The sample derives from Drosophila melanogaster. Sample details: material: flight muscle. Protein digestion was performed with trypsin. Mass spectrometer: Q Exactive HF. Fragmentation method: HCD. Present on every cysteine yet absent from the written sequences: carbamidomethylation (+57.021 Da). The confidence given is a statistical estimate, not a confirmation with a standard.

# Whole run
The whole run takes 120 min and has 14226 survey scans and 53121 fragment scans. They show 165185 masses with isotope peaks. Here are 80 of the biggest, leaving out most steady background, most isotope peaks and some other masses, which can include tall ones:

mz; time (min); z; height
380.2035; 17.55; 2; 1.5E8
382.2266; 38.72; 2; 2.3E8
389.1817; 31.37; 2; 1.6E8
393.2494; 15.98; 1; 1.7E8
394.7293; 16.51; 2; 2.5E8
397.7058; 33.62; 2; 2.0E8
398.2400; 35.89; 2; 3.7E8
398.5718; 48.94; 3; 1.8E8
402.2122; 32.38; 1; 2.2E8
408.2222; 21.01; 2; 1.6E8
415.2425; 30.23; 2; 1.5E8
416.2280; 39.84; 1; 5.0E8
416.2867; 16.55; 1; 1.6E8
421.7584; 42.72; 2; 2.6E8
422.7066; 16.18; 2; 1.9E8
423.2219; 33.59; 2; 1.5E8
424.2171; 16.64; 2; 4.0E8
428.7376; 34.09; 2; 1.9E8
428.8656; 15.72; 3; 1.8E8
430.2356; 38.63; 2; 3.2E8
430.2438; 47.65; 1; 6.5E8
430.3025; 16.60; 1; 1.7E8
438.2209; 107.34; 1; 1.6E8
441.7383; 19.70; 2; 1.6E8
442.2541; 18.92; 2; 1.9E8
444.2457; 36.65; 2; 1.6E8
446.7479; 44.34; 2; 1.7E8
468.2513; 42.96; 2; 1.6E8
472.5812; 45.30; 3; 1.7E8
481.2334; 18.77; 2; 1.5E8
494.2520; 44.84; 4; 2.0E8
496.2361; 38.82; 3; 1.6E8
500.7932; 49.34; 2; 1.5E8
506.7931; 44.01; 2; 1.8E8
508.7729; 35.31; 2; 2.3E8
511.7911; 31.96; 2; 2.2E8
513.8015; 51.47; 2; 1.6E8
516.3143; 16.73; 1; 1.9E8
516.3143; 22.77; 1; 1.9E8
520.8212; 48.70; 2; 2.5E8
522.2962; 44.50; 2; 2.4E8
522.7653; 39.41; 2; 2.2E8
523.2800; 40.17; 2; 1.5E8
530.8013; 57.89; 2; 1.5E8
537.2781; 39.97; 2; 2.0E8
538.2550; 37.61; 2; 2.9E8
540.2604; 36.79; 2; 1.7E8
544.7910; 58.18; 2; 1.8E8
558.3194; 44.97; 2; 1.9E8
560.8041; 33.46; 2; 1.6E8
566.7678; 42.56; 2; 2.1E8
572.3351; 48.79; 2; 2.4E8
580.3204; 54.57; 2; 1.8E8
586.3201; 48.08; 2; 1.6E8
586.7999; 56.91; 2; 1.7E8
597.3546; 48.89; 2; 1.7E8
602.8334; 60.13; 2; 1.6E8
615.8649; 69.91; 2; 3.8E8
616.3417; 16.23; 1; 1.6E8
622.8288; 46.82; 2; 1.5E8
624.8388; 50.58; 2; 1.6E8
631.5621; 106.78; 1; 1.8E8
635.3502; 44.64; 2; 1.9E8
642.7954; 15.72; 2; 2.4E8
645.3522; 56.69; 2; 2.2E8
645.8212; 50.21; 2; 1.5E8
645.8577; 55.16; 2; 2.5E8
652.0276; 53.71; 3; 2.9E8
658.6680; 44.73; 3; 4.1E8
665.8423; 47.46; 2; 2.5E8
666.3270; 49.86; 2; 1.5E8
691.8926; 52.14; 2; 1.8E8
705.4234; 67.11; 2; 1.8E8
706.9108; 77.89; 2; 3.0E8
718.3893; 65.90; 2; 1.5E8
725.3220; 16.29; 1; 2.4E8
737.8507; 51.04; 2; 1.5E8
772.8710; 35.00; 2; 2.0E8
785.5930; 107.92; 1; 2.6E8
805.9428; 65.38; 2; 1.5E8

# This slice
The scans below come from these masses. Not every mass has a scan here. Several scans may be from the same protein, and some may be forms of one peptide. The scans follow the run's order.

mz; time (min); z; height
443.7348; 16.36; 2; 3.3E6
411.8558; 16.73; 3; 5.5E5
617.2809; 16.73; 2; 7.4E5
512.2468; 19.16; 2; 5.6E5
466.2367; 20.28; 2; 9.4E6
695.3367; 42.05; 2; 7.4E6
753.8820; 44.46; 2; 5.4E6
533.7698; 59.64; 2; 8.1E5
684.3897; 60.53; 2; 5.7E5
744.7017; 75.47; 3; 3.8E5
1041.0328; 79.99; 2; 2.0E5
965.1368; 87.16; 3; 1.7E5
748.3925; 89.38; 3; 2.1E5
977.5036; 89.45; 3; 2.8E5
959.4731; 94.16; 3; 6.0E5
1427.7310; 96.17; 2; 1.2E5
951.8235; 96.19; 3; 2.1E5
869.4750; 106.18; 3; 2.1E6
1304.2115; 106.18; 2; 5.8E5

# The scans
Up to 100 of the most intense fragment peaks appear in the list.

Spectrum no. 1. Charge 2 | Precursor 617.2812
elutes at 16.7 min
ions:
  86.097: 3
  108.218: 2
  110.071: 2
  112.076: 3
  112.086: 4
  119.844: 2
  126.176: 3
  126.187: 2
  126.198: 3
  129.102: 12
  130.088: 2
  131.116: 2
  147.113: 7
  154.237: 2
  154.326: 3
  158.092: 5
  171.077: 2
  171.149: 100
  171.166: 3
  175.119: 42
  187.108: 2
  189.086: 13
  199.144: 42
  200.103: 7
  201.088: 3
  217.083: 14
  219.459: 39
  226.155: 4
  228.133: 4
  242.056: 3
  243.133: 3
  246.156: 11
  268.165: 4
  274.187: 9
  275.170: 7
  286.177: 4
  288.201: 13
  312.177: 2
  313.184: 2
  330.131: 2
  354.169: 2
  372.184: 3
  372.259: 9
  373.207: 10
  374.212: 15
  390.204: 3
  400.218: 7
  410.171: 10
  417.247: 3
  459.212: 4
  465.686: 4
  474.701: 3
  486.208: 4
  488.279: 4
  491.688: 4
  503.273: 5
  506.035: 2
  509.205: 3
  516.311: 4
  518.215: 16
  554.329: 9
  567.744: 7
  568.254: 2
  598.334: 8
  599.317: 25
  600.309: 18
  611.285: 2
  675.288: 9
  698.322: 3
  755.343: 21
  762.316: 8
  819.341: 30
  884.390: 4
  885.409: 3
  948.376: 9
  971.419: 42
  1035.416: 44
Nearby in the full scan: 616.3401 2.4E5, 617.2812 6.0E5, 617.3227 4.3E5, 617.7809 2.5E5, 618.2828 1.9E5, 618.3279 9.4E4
Proposed peptides:
1. VVSEGSSEM(ox)HR (confidence 99%)
From: Importin subunit beta (Fs(2)Ket, O18388)
Matched peaks:
ion	m/z
a2	171.149
y9	1035.416
b2	199.144
y9-CH4SO	971.419
y1	175.119
y7	819.341
y7-CH4SO	755.343
y9²⁺	518.215
internal-SE	217.083
internal-SE-CO	189.086
y7²⁺	410.171
y8	948.376
y5	675.288
y6	762.316
y10²⁺	567.744
y1-NH3	158.092
b3	286.177
b3-H2O	268.165
y3	459.212
y8-CH4SO	884.390
immonium R-NH3	112.086
y8-H2O²⁺	465.686
y9-H2O²⁺	509.205
y6-CH4SO	698.322
y8²⁺	474.701
immonium H	110.071
internal-VS	187.108
y2	312.177

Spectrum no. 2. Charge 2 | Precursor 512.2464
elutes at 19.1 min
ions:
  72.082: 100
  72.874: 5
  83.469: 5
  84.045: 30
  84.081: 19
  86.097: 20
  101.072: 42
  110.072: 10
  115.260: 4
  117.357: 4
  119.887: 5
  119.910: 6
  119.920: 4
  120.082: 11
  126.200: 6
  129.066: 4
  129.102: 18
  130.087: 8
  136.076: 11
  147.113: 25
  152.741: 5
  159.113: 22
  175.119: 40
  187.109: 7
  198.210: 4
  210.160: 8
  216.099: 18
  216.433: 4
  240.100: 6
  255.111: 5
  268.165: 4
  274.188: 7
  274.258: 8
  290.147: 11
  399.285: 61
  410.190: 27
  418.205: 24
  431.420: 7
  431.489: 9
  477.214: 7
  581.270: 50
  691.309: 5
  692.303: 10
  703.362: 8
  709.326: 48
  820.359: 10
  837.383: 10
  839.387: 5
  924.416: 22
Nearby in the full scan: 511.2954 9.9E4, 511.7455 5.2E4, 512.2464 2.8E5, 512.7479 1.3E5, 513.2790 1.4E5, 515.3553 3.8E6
Proposed peptides:
1. VSQQYQDR (confidence 99%)
From: Importin subunit beta (Fs(2)Ket, O18388)
Matched peaks:
ion	m/z
immonium V	72.082
y4	581.270
y5	709.326
immonium Q	101.072
y1	175.119
immonium Q-NH3	84.045
y6-H2O²⁺	410.190
y3	418.205
y7	924.416
a2	159.113
internal-SQ	216.099
immonium Y	136.076
y2	290.147
y6-NH3	820.359
y5-NH3	692.303
y6	837.383
b2	187.109
y5-H2O	691.309

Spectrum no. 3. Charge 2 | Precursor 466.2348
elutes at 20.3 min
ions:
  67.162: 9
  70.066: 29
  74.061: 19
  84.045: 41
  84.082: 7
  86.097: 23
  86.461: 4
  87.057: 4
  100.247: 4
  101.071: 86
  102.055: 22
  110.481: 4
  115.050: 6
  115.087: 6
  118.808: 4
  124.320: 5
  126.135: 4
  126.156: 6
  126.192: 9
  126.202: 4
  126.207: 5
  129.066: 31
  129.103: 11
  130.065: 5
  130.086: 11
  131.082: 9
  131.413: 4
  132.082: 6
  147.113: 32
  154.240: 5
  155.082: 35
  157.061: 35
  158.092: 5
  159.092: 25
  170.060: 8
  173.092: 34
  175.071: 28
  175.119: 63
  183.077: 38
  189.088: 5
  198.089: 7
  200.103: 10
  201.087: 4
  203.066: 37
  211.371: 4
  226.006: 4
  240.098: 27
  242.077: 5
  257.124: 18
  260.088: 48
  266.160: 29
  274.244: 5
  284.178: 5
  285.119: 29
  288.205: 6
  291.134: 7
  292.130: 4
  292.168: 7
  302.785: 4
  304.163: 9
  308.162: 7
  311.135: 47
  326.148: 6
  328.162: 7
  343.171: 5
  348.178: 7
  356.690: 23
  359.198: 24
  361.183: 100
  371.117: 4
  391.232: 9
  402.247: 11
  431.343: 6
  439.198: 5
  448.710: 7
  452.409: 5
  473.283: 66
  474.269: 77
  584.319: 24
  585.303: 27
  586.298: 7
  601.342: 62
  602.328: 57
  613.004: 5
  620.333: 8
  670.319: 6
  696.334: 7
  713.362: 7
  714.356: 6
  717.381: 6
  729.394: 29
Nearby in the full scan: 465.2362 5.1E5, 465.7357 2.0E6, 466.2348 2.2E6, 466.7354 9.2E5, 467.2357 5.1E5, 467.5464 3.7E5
Proposed peptides:
1. SDGAQANLR (confidence 99%)
From: Importin subunit beta (Fs(2)Ket, O18388)
Matched peaks:
ion	m/z
immonium Q	101.071
y4	473.283
y1	175.119
y5	601.342
b3	260.088
immonium Q-NH3	84.045
b2	203.066
y7	729.394
a2	175.071
y5-NH3	584.319
y7-NH3²⁺	356.690
immonium L/I	86.097
internal-GAQ	257.124
y3	402.247
internal-GAQA	328.162
y2	288.205
y1-NH3	158.092
b3-H2O	242.077
immonium N	87.057

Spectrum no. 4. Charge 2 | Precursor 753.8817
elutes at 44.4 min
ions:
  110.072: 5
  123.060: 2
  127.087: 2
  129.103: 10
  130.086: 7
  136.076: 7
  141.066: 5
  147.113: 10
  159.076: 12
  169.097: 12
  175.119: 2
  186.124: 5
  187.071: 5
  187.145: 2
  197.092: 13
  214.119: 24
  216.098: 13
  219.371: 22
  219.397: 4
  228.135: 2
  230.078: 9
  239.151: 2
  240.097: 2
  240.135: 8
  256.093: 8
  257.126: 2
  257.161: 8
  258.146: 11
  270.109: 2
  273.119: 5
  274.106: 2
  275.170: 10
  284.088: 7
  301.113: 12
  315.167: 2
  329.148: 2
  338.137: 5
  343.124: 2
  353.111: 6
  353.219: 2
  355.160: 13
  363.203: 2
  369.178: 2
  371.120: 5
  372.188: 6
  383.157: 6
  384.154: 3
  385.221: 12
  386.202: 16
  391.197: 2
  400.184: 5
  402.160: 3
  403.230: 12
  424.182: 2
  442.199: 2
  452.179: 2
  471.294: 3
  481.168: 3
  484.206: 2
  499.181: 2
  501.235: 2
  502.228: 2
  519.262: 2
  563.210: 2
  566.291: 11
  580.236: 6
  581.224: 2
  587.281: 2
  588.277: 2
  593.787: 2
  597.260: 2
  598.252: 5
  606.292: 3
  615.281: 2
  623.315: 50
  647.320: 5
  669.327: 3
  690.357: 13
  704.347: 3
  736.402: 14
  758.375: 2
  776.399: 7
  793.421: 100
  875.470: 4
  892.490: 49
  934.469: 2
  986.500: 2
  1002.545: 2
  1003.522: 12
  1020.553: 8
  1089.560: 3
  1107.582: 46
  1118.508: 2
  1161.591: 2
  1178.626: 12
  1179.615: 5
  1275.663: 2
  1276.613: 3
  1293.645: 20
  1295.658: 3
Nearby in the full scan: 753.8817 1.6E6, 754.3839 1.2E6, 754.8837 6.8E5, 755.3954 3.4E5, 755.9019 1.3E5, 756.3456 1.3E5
Proposed peptides: unassigned

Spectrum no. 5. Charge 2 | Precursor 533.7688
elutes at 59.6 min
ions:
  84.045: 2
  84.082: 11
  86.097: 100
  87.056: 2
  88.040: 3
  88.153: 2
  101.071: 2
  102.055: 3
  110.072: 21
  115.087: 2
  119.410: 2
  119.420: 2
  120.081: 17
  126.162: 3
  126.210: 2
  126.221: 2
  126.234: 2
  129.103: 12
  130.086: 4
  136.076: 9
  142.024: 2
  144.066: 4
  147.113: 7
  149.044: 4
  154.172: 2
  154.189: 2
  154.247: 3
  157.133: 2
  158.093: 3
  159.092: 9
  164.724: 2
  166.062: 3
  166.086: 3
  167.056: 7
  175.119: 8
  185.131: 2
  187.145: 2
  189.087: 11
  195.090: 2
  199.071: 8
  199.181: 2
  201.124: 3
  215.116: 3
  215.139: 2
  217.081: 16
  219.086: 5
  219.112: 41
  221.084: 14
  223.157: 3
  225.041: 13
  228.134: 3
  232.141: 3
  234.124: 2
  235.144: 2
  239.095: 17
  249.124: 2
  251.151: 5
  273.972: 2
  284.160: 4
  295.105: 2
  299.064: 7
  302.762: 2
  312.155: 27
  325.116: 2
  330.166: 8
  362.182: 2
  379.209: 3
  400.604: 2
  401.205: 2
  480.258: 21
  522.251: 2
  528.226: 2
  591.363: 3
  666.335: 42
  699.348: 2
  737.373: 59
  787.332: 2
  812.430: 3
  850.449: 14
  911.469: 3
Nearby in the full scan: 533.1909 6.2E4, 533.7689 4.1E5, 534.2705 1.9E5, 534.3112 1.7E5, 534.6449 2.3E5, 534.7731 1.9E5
Proposed peptides:
1. DTIAWTFGR (confidence 99%)
From: Importin subunit beta (Fs(2)Ket, O18388)
Matched peaks:
ion	m/z
immonium L/I	86.097
y6	737.373
y5	666.335
b3-H2O	312.155
y4	480.258
immonium F	120.081
b2	217.081
y7	850.449
a2	189.087
immonium W	159.092
b2-H2O	199.071
b3	330.166
y1	175.119
y2	232.141
y3	379.209
a1	88.040
y1-NH3	158.093
y2-NH3	215.116
internal-TI-CO	187.145
internal-IA	185.131
internal-TI	215.139
internal-IA-CO	157.133
y3-NH3	362.182
internal-TF	249.124
b4	401.205

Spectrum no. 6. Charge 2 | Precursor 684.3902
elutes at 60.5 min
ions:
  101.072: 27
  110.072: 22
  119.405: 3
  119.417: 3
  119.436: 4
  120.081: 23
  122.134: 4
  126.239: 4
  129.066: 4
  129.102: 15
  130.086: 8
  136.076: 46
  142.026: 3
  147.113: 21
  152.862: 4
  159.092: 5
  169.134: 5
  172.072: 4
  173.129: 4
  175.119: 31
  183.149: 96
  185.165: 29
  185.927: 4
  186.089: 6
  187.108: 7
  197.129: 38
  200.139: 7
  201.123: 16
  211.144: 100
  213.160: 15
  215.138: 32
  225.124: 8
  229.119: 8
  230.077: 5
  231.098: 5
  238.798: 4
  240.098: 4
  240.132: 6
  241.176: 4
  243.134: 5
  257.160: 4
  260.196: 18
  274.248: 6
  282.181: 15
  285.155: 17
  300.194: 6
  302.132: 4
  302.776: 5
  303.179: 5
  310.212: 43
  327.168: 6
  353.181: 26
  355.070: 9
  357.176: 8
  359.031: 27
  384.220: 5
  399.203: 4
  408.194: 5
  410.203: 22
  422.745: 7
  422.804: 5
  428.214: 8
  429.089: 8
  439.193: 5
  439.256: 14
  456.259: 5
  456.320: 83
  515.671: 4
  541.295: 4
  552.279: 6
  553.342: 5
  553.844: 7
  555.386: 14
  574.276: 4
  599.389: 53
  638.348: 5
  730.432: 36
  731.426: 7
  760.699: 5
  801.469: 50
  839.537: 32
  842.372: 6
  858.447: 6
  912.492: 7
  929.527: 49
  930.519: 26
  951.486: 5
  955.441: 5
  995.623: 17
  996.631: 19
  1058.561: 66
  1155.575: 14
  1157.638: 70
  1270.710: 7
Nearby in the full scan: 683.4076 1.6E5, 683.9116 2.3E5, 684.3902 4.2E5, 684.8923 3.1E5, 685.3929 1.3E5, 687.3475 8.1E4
Proposed peptides:
1. PLVEQAMPTLIR (confidence 99%)
From: Importin subunit beta (Fs(2)Ket, O18388)
Matched peaks:
ion	m/z
b2	211.144
a2	183.149
y10	1157.638
y9	1058.561
y5	599.389
y7	801.469
y8	929.527
b3	310.212
internal-TL-H2O	197.129
y6	730.432
internal-TL	215.138
y1	175.119
internal-LV-CO	185.165
immonium Q	101.072
internal-VE-CO	201.123
internal-LV	213.160
b4	439.256
internal-VE	229.119
internal-VEQ	357.176
internal-VEQA	428.214
y8-NH3	912.492
y11	1270.710
b6	638.348
y8-H2O²⁺	456.259

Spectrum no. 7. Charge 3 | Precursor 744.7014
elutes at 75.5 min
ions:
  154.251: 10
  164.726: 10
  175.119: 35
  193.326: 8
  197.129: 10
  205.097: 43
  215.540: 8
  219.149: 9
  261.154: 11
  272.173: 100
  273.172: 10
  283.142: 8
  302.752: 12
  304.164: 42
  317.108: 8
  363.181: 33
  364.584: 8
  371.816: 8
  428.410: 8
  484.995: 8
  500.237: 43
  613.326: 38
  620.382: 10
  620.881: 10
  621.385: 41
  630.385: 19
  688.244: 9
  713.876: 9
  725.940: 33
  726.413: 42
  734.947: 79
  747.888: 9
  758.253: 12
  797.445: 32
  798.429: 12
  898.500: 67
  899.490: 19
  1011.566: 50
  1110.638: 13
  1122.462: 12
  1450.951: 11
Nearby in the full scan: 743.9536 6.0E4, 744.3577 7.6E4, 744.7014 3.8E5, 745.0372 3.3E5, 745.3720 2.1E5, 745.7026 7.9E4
Proposed peptides:
1. FGVMENQSNDVLTAIIHGMR (confidence 99%)
From: Importin subunit beta (Fs(2)Ket, O18388)
Matched peaks:
ion	m/z
y8	898.500
y9	1011.566
y4	500.237
b2	205.097
b3	304.164
y6	726.413
y5	613.326
y1	175.119
y3	363.181
y7	797.445
y10	1110.638
b10	1122.462
y13²⁺	713.876
internal-SND	317.108

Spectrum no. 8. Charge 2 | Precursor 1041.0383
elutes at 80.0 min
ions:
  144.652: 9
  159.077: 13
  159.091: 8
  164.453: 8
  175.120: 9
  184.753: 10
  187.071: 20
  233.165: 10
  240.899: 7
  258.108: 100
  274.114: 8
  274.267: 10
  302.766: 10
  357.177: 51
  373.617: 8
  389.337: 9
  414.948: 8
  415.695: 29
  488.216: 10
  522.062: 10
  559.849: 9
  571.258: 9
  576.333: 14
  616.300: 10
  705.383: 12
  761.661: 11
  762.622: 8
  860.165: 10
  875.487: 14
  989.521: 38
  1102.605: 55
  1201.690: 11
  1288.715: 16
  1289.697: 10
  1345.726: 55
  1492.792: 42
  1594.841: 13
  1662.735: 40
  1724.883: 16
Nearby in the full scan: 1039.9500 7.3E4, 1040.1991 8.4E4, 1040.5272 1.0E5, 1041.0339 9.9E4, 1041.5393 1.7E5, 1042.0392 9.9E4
Proposed peptides:
1. DAAVMTFGSVLNGLETNTLK (confidence 99%)
From: Importin subunit beta (Fs(2)Ket, O18388)
Matched peaks:
ion	m/z
b3	258.108
y10	1102.605
y13	1345.726
b4	357.177
y14	1492.792
y9	989.521
b2	187.071
y16	1724.883
y12	1288.715
y8	875.487
y5	576.333
a2	159.077
y6	705.383
y11	1201.690
b5	488.216
b6-H2O	571.258

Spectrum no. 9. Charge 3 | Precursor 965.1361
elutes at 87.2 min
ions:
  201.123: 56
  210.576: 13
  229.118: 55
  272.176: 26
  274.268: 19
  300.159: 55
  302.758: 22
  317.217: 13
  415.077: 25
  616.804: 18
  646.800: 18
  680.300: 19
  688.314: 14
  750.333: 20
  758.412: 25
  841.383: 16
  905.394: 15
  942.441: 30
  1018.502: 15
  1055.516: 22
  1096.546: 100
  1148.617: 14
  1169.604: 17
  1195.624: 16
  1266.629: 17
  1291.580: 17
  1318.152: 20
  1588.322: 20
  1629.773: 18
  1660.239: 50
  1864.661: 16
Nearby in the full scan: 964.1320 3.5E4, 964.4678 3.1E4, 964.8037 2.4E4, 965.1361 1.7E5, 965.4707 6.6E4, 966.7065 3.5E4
Proposed peptides:
1. VHEQDAPQISDAIM(ox)TALLTMFNSSAGK with an M+2 precursor (confidence 90%)
From: Importin subunit beta (Fs(2)Ket, O18388)
Matched peaks:
ion	m/z
y9	942.441
y10	1055.516
b6	680.300
b12	1291.580
y8	841.383
b9	1018.502
b8	905.394

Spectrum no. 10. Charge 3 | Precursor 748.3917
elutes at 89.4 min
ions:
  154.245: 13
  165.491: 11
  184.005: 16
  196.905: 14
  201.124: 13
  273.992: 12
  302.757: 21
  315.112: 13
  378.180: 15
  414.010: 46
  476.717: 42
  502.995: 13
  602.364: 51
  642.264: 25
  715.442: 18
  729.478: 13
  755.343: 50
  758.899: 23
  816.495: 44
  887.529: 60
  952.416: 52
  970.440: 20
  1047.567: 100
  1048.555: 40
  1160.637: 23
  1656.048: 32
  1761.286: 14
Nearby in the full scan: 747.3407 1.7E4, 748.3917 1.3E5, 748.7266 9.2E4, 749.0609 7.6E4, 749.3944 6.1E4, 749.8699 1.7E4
Proposed peptides:
1. HQFNDLQSLLCATLQSVLR (confidence 99%)
From: Importin subunit beta (Fs(2)Ket, O18388)
Matched peaks:
ion	m/z
y9	1047.567
y8	887.529
b8-H2O	952.416
y5	602.364
b6	755.343
y7	816.495
b8-H2O²⁺	476.717
b5	642.264
y10	1160.637
b8	970.440
y6	715.442
b6²⁺	378.180
internal-SL	201.124

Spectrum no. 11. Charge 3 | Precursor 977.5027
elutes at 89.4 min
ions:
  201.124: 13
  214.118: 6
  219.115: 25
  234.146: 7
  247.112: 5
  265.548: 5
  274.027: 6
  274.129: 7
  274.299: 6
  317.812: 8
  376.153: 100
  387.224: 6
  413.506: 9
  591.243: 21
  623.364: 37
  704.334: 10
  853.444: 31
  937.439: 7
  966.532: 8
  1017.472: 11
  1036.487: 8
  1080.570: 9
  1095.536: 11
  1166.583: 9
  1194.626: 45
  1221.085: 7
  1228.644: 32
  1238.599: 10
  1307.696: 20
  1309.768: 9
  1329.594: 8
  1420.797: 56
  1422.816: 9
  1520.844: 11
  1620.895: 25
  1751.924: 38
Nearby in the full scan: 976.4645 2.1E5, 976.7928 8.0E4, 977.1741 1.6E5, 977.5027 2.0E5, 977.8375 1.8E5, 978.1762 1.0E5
Proposed peptides:
1. DLM(ox)VPYSNEIMTVLINNLTEPTIHR with an M+1 precursor (confidence 90%)
From: Importin subunit beta (Fs(2)Ket, O18388)
Matched peaks:
ion	m/z
b3	376.153
y12	1420.797
y10	1194.626
y15	1751.924
y5	623.364
y7	853.444
y14	1620.895
internal-M(ox)V-CO	219.115
y11	1307.696
a2	201.124
y9	1080.570
y8	966.532
internal-M(ox)V	247.112

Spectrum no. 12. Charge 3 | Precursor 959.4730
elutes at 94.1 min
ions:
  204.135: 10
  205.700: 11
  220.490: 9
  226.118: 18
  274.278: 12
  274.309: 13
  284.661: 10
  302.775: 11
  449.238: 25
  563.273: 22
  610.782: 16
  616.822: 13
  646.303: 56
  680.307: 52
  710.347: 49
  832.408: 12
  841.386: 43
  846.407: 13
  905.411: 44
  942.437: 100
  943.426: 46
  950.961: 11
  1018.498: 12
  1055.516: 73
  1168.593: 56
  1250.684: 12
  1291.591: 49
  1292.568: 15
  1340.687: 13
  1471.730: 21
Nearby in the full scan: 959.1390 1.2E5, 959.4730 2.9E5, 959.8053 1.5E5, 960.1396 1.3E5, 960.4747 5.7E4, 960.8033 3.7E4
Proposed peptides:
1. VHEQDAPQISDAIMTALLTMFNSSAGK with an M+1 precursor (confidence 99%)
From: Importin subunit beta (Fs(2)Ket, O18388)
Matched peaks:
ion	m/z
y9	942.437
y10	1055.516
b12²⁺	646.303
y11	1168.593
b6	680.307
y7	710.347
b12	1291.591
b8	905.411
y8	841.386
y5	449.238
y6	563.273
y14	1471.730
internal-PQ	226.118
b11²⁺	610.782
y13	1340.687
b9	1018.498
y2	204.135

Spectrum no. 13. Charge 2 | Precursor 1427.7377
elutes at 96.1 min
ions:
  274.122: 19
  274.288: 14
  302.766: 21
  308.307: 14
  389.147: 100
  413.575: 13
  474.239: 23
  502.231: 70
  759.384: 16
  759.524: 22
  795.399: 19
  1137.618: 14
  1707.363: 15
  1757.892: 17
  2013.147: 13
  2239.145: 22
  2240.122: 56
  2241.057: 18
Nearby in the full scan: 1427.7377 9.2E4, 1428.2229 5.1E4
Proposed peptides:
1. ICDIIPEAAINETYLQTLLECFVK with an M+1 precursor (confidence 85%)
2. another sequence or form (confidence 15%)
From: Importin subunit beta (Fs(2)Ket, O18388)
Matched peaks:
ion	m/z
b3	389.147
b4	502.231
a4	474.239
y19	2239.145
b2	274.122
y6	795.399
y14	1757.892
y9	1137.618

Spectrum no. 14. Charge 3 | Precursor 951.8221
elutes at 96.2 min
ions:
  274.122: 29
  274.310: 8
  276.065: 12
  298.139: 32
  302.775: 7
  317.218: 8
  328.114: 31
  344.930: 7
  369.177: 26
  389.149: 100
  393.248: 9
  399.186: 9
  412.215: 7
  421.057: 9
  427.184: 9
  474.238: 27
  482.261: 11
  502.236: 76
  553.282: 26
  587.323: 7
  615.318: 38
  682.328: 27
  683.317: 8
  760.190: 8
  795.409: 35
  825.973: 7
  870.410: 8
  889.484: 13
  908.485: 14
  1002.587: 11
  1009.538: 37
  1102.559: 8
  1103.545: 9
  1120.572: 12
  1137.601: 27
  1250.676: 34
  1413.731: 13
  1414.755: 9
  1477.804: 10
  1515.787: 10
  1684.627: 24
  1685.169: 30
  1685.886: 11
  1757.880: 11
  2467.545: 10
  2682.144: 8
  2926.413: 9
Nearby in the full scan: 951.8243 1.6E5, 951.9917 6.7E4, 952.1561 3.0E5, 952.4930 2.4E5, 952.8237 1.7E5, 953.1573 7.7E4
Proposed peptides:
1. ICDIIPEAAINETYLQTLLECFVK (confidence 99%)
From: Importin subunit beta (Fs(2)Ket, O18388)
Matched peaks:
ion	m/z
b3	389.149
b4	502.236
b5	615.318
y8	1009.538
y6	795.409
y10	1250.676
internal-PEA	298.139
b2	274.122
y9	1137.601
y5	682.328
a4	474.238
y4	553.282
internal-PEAA	369.177
y7	908.485
y11	1413.731
y9-NH3	1120.572
internal-CD	276.065
y14	1757.880
internal-PEAAI	482.261
y3	393.248
a5	587.323

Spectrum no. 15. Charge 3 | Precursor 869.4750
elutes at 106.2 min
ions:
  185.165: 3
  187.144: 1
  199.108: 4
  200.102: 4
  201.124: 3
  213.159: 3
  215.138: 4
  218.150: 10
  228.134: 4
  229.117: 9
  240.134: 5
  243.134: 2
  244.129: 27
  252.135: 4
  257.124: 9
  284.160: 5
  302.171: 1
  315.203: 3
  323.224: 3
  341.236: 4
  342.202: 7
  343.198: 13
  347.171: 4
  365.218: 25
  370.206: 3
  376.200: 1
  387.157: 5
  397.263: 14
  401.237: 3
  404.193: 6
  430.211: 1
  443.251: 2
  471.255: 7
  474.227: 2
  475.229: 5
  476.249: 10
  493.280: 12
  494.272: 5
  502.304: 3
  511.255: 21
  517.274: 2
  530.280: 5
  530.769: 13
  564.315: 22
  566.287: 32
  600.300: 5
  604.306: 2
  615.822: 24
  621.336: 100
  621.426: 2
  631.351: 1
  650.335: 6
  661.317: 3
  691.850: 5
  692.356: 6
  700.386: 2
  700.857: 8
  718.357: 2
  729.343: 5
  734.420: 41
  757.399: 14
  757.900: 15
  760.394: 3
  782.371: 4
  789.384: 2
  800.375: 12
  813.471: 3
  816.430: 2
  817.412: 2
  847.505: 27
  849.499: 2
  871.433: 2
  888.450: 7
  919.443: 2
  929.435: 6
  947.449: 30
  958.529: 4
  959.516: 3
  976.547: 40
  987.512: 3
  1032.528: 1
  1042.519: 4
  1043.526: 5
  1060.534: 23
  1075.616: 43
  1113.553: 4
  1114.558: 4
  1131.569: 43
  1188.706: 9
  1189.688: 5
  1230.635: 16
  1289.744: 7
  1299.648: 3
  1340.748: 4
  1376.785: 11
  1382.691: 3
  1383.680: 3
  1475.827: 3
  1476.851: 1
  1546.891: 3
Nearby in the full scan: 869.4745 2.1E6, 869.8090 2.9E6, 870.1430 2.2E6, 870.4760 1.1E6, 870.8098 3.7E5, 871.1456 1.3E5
Proposed peptides:
1. SGVVQEEAFLAVSTLVELLGAQFAK (confidence 99%)
From: Importin subunit beta (Fs(2)Ket, O18388)
Matched peaks:
ion	m/z
y6	621.336
b11	1131.569
y10	1075.616
y7	734.420
y9	976.547
b9	947.449
y8	847.505
b3	244.129
y3	365.218
b10	1060.534
y5	564.315
b12	1230.635
b4	343.198
y4	493.280
b8	800.375
y13	1376.785
y4-NH3	476.249
y2	218.150
y11	1188.706
internal-GAQ	257.124
internal-VE	229.117
b5	471.255
internal-LVE	342.202
y12	1289.744
b9-H2O	929.435
internal-GAQF	404.193
b7	729.343
b6	600.300
internal-STL-H2O	284.160
b10-H2O+i	1043.526
b8-H2O	782.371
b11-H2O+i	1114.558
internal-VQ	228.134
internal-AQF	347.171
y9-H2O	958.529
b11-H2O	1113.553
internal-TL	215.138
b10-H2O	1042.519
internal-AQ	200.102
a4	315.203
y9-NH3	959.516
y15	1546.891
b13-H2O	1299.648
internal-VSTL	401.237
internal-LV	213.159
internal-LV-CO	185.165
internal-LGAQ	370.206
y2-NH3	201.124
internal-TLVE	443.251
y6-NH3	604.306
internal-EL	243.134
internal-STL	302.171
internal-TL-CO	187.144

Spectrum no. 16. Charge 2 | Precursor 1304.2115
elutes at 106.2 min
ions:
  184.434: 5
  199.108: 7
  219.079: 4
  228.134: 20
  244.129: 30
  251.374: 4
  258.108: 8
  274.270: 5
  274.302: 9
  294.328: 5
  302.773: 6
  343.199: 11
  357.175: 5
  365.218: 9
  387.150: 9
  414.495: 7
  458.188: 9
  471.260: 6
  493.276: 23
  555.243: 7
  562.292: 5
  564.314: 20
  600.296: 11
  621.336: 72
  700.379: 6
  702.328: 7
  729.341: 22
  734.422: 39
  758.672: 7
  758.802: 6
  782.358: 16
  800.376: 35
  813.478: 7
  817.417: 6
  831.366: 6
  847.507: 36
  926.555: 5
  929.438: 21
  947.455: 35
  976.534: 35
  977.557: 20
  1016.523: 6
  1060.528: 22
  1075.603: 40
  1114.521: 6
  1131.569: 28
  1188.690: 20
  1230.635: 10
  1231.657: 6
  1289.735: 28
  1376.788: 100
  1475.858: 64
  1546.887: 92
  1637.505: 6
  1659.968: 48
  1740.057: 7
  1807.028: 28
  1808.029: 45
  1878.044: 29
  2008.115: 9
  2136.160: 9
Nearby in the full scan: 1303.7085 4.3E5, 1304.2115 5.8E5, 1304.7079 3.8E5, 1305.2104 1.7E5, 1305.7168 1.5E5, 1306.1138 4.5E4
Proposed peptides:
1. SGVVQEEAFLAVSTLVELLGAQFAK with an M+1 precursor (confidence 99%)
From: Importin subunit beta (Fs(2)Ket, O18388)
Matched peaks:
ion	m/z
y13	1376.788
y15	1546.887
y6	621.336
y14	1475.858
y16	1659.968
y17+i	1808.029
y10	1075.603
y7	734.422
y8	847.507
b8	800.376
b9	947.455
y9	976.534
b3	244.129
y18	1878.044
b11	1131.569
y12	1289.735
y17	1807.028
y4	493.276
b7	729.341
b10	1060.528
b9-H2O	929.438
y11	1188.690
y5	564.314
internal-VQ	228.134
b8-H2O	782.358
b4	343.199
b6	600.296
b12	1230.635
y20	2136.160
internal-QEE	387.150
internal-QEEA	458.188
y3	365.218
internal-QE	258.108
b11-NH3	1114.521
b5	471.260
y23²⁺	1231.657
internal-VQE	357.175

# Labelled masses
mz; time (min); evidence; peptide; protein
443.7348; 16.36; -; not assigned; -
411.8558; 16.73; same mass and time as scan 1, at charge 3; VVSEGSSEM(ox)HR; Fs(2)Ket
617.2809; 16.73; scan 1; VVSEGSSEM(ox)HR; Fs(2)Ket
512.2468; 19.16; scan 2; VSQQYQDR; Fs(2)Ket
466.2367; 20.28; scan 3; SDGAQANLR; Fs(2)Ket
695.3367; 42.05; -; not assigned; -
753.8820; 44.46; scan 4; not assigned; -
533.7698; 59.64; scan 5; DTIAWTFGR; Fs(2)Ket
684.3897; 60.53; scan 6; PLVEQAMPTLIR; Fs(2)Ket
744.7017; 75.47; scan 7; FGVMENQSNDVLTAIIHGMR; Fs(2)Ket
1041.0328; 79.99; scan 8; DAAVMTFGSVLNGLETNTLK; Fs(2)Ket
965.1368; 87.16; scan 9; VHEQDAPQISDAIM(ox)TALLTMFNSSAGK with an M+2 precursor; Fs(2)Ket
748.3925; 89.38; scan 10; HQFNDLQSLLCATLQSVLR; Fs(2)Ket
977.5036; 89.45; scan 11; DLM(ox)VPYSNEIMTVLINNLTEPTIHR with an M+1 precursor; Fs(2)Ket
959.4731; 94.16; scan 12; VHEQDAPQISDAIMTALLTMFNSSAGK with an M+1 precursor; Fs(2)Ket
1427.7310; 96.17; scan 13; ICDIIPEAAINETYLQTLLECFVK with an M+1 precursor; Fs(2)Ket
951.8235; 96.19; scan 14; ICDIIPEAAINETYLQTLLECFVK; Fs(2)Ket
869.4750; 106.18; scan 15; SGVVQEEAFLAVSTLVELLGAQFAK; Fs(2)Ket
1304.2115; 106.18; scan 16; SGVVQEEAFLAVSTLVELLGAQFAK with an M+1 precursor; Fs(2)Ket

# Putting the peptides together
- Scans 1, 2, 3, 5, 6, 7, 8, 9, 10, 11, 12, 13, 14, 15 and 16: 12 peptides of Importin subunit beta (Fs(2)Ket, O18388). These scans cover residues 78-85, 143-153, 169-188, 390-421, 432-464, 522-530, 580-598, 600-651 and 689-713 of its 884 residues.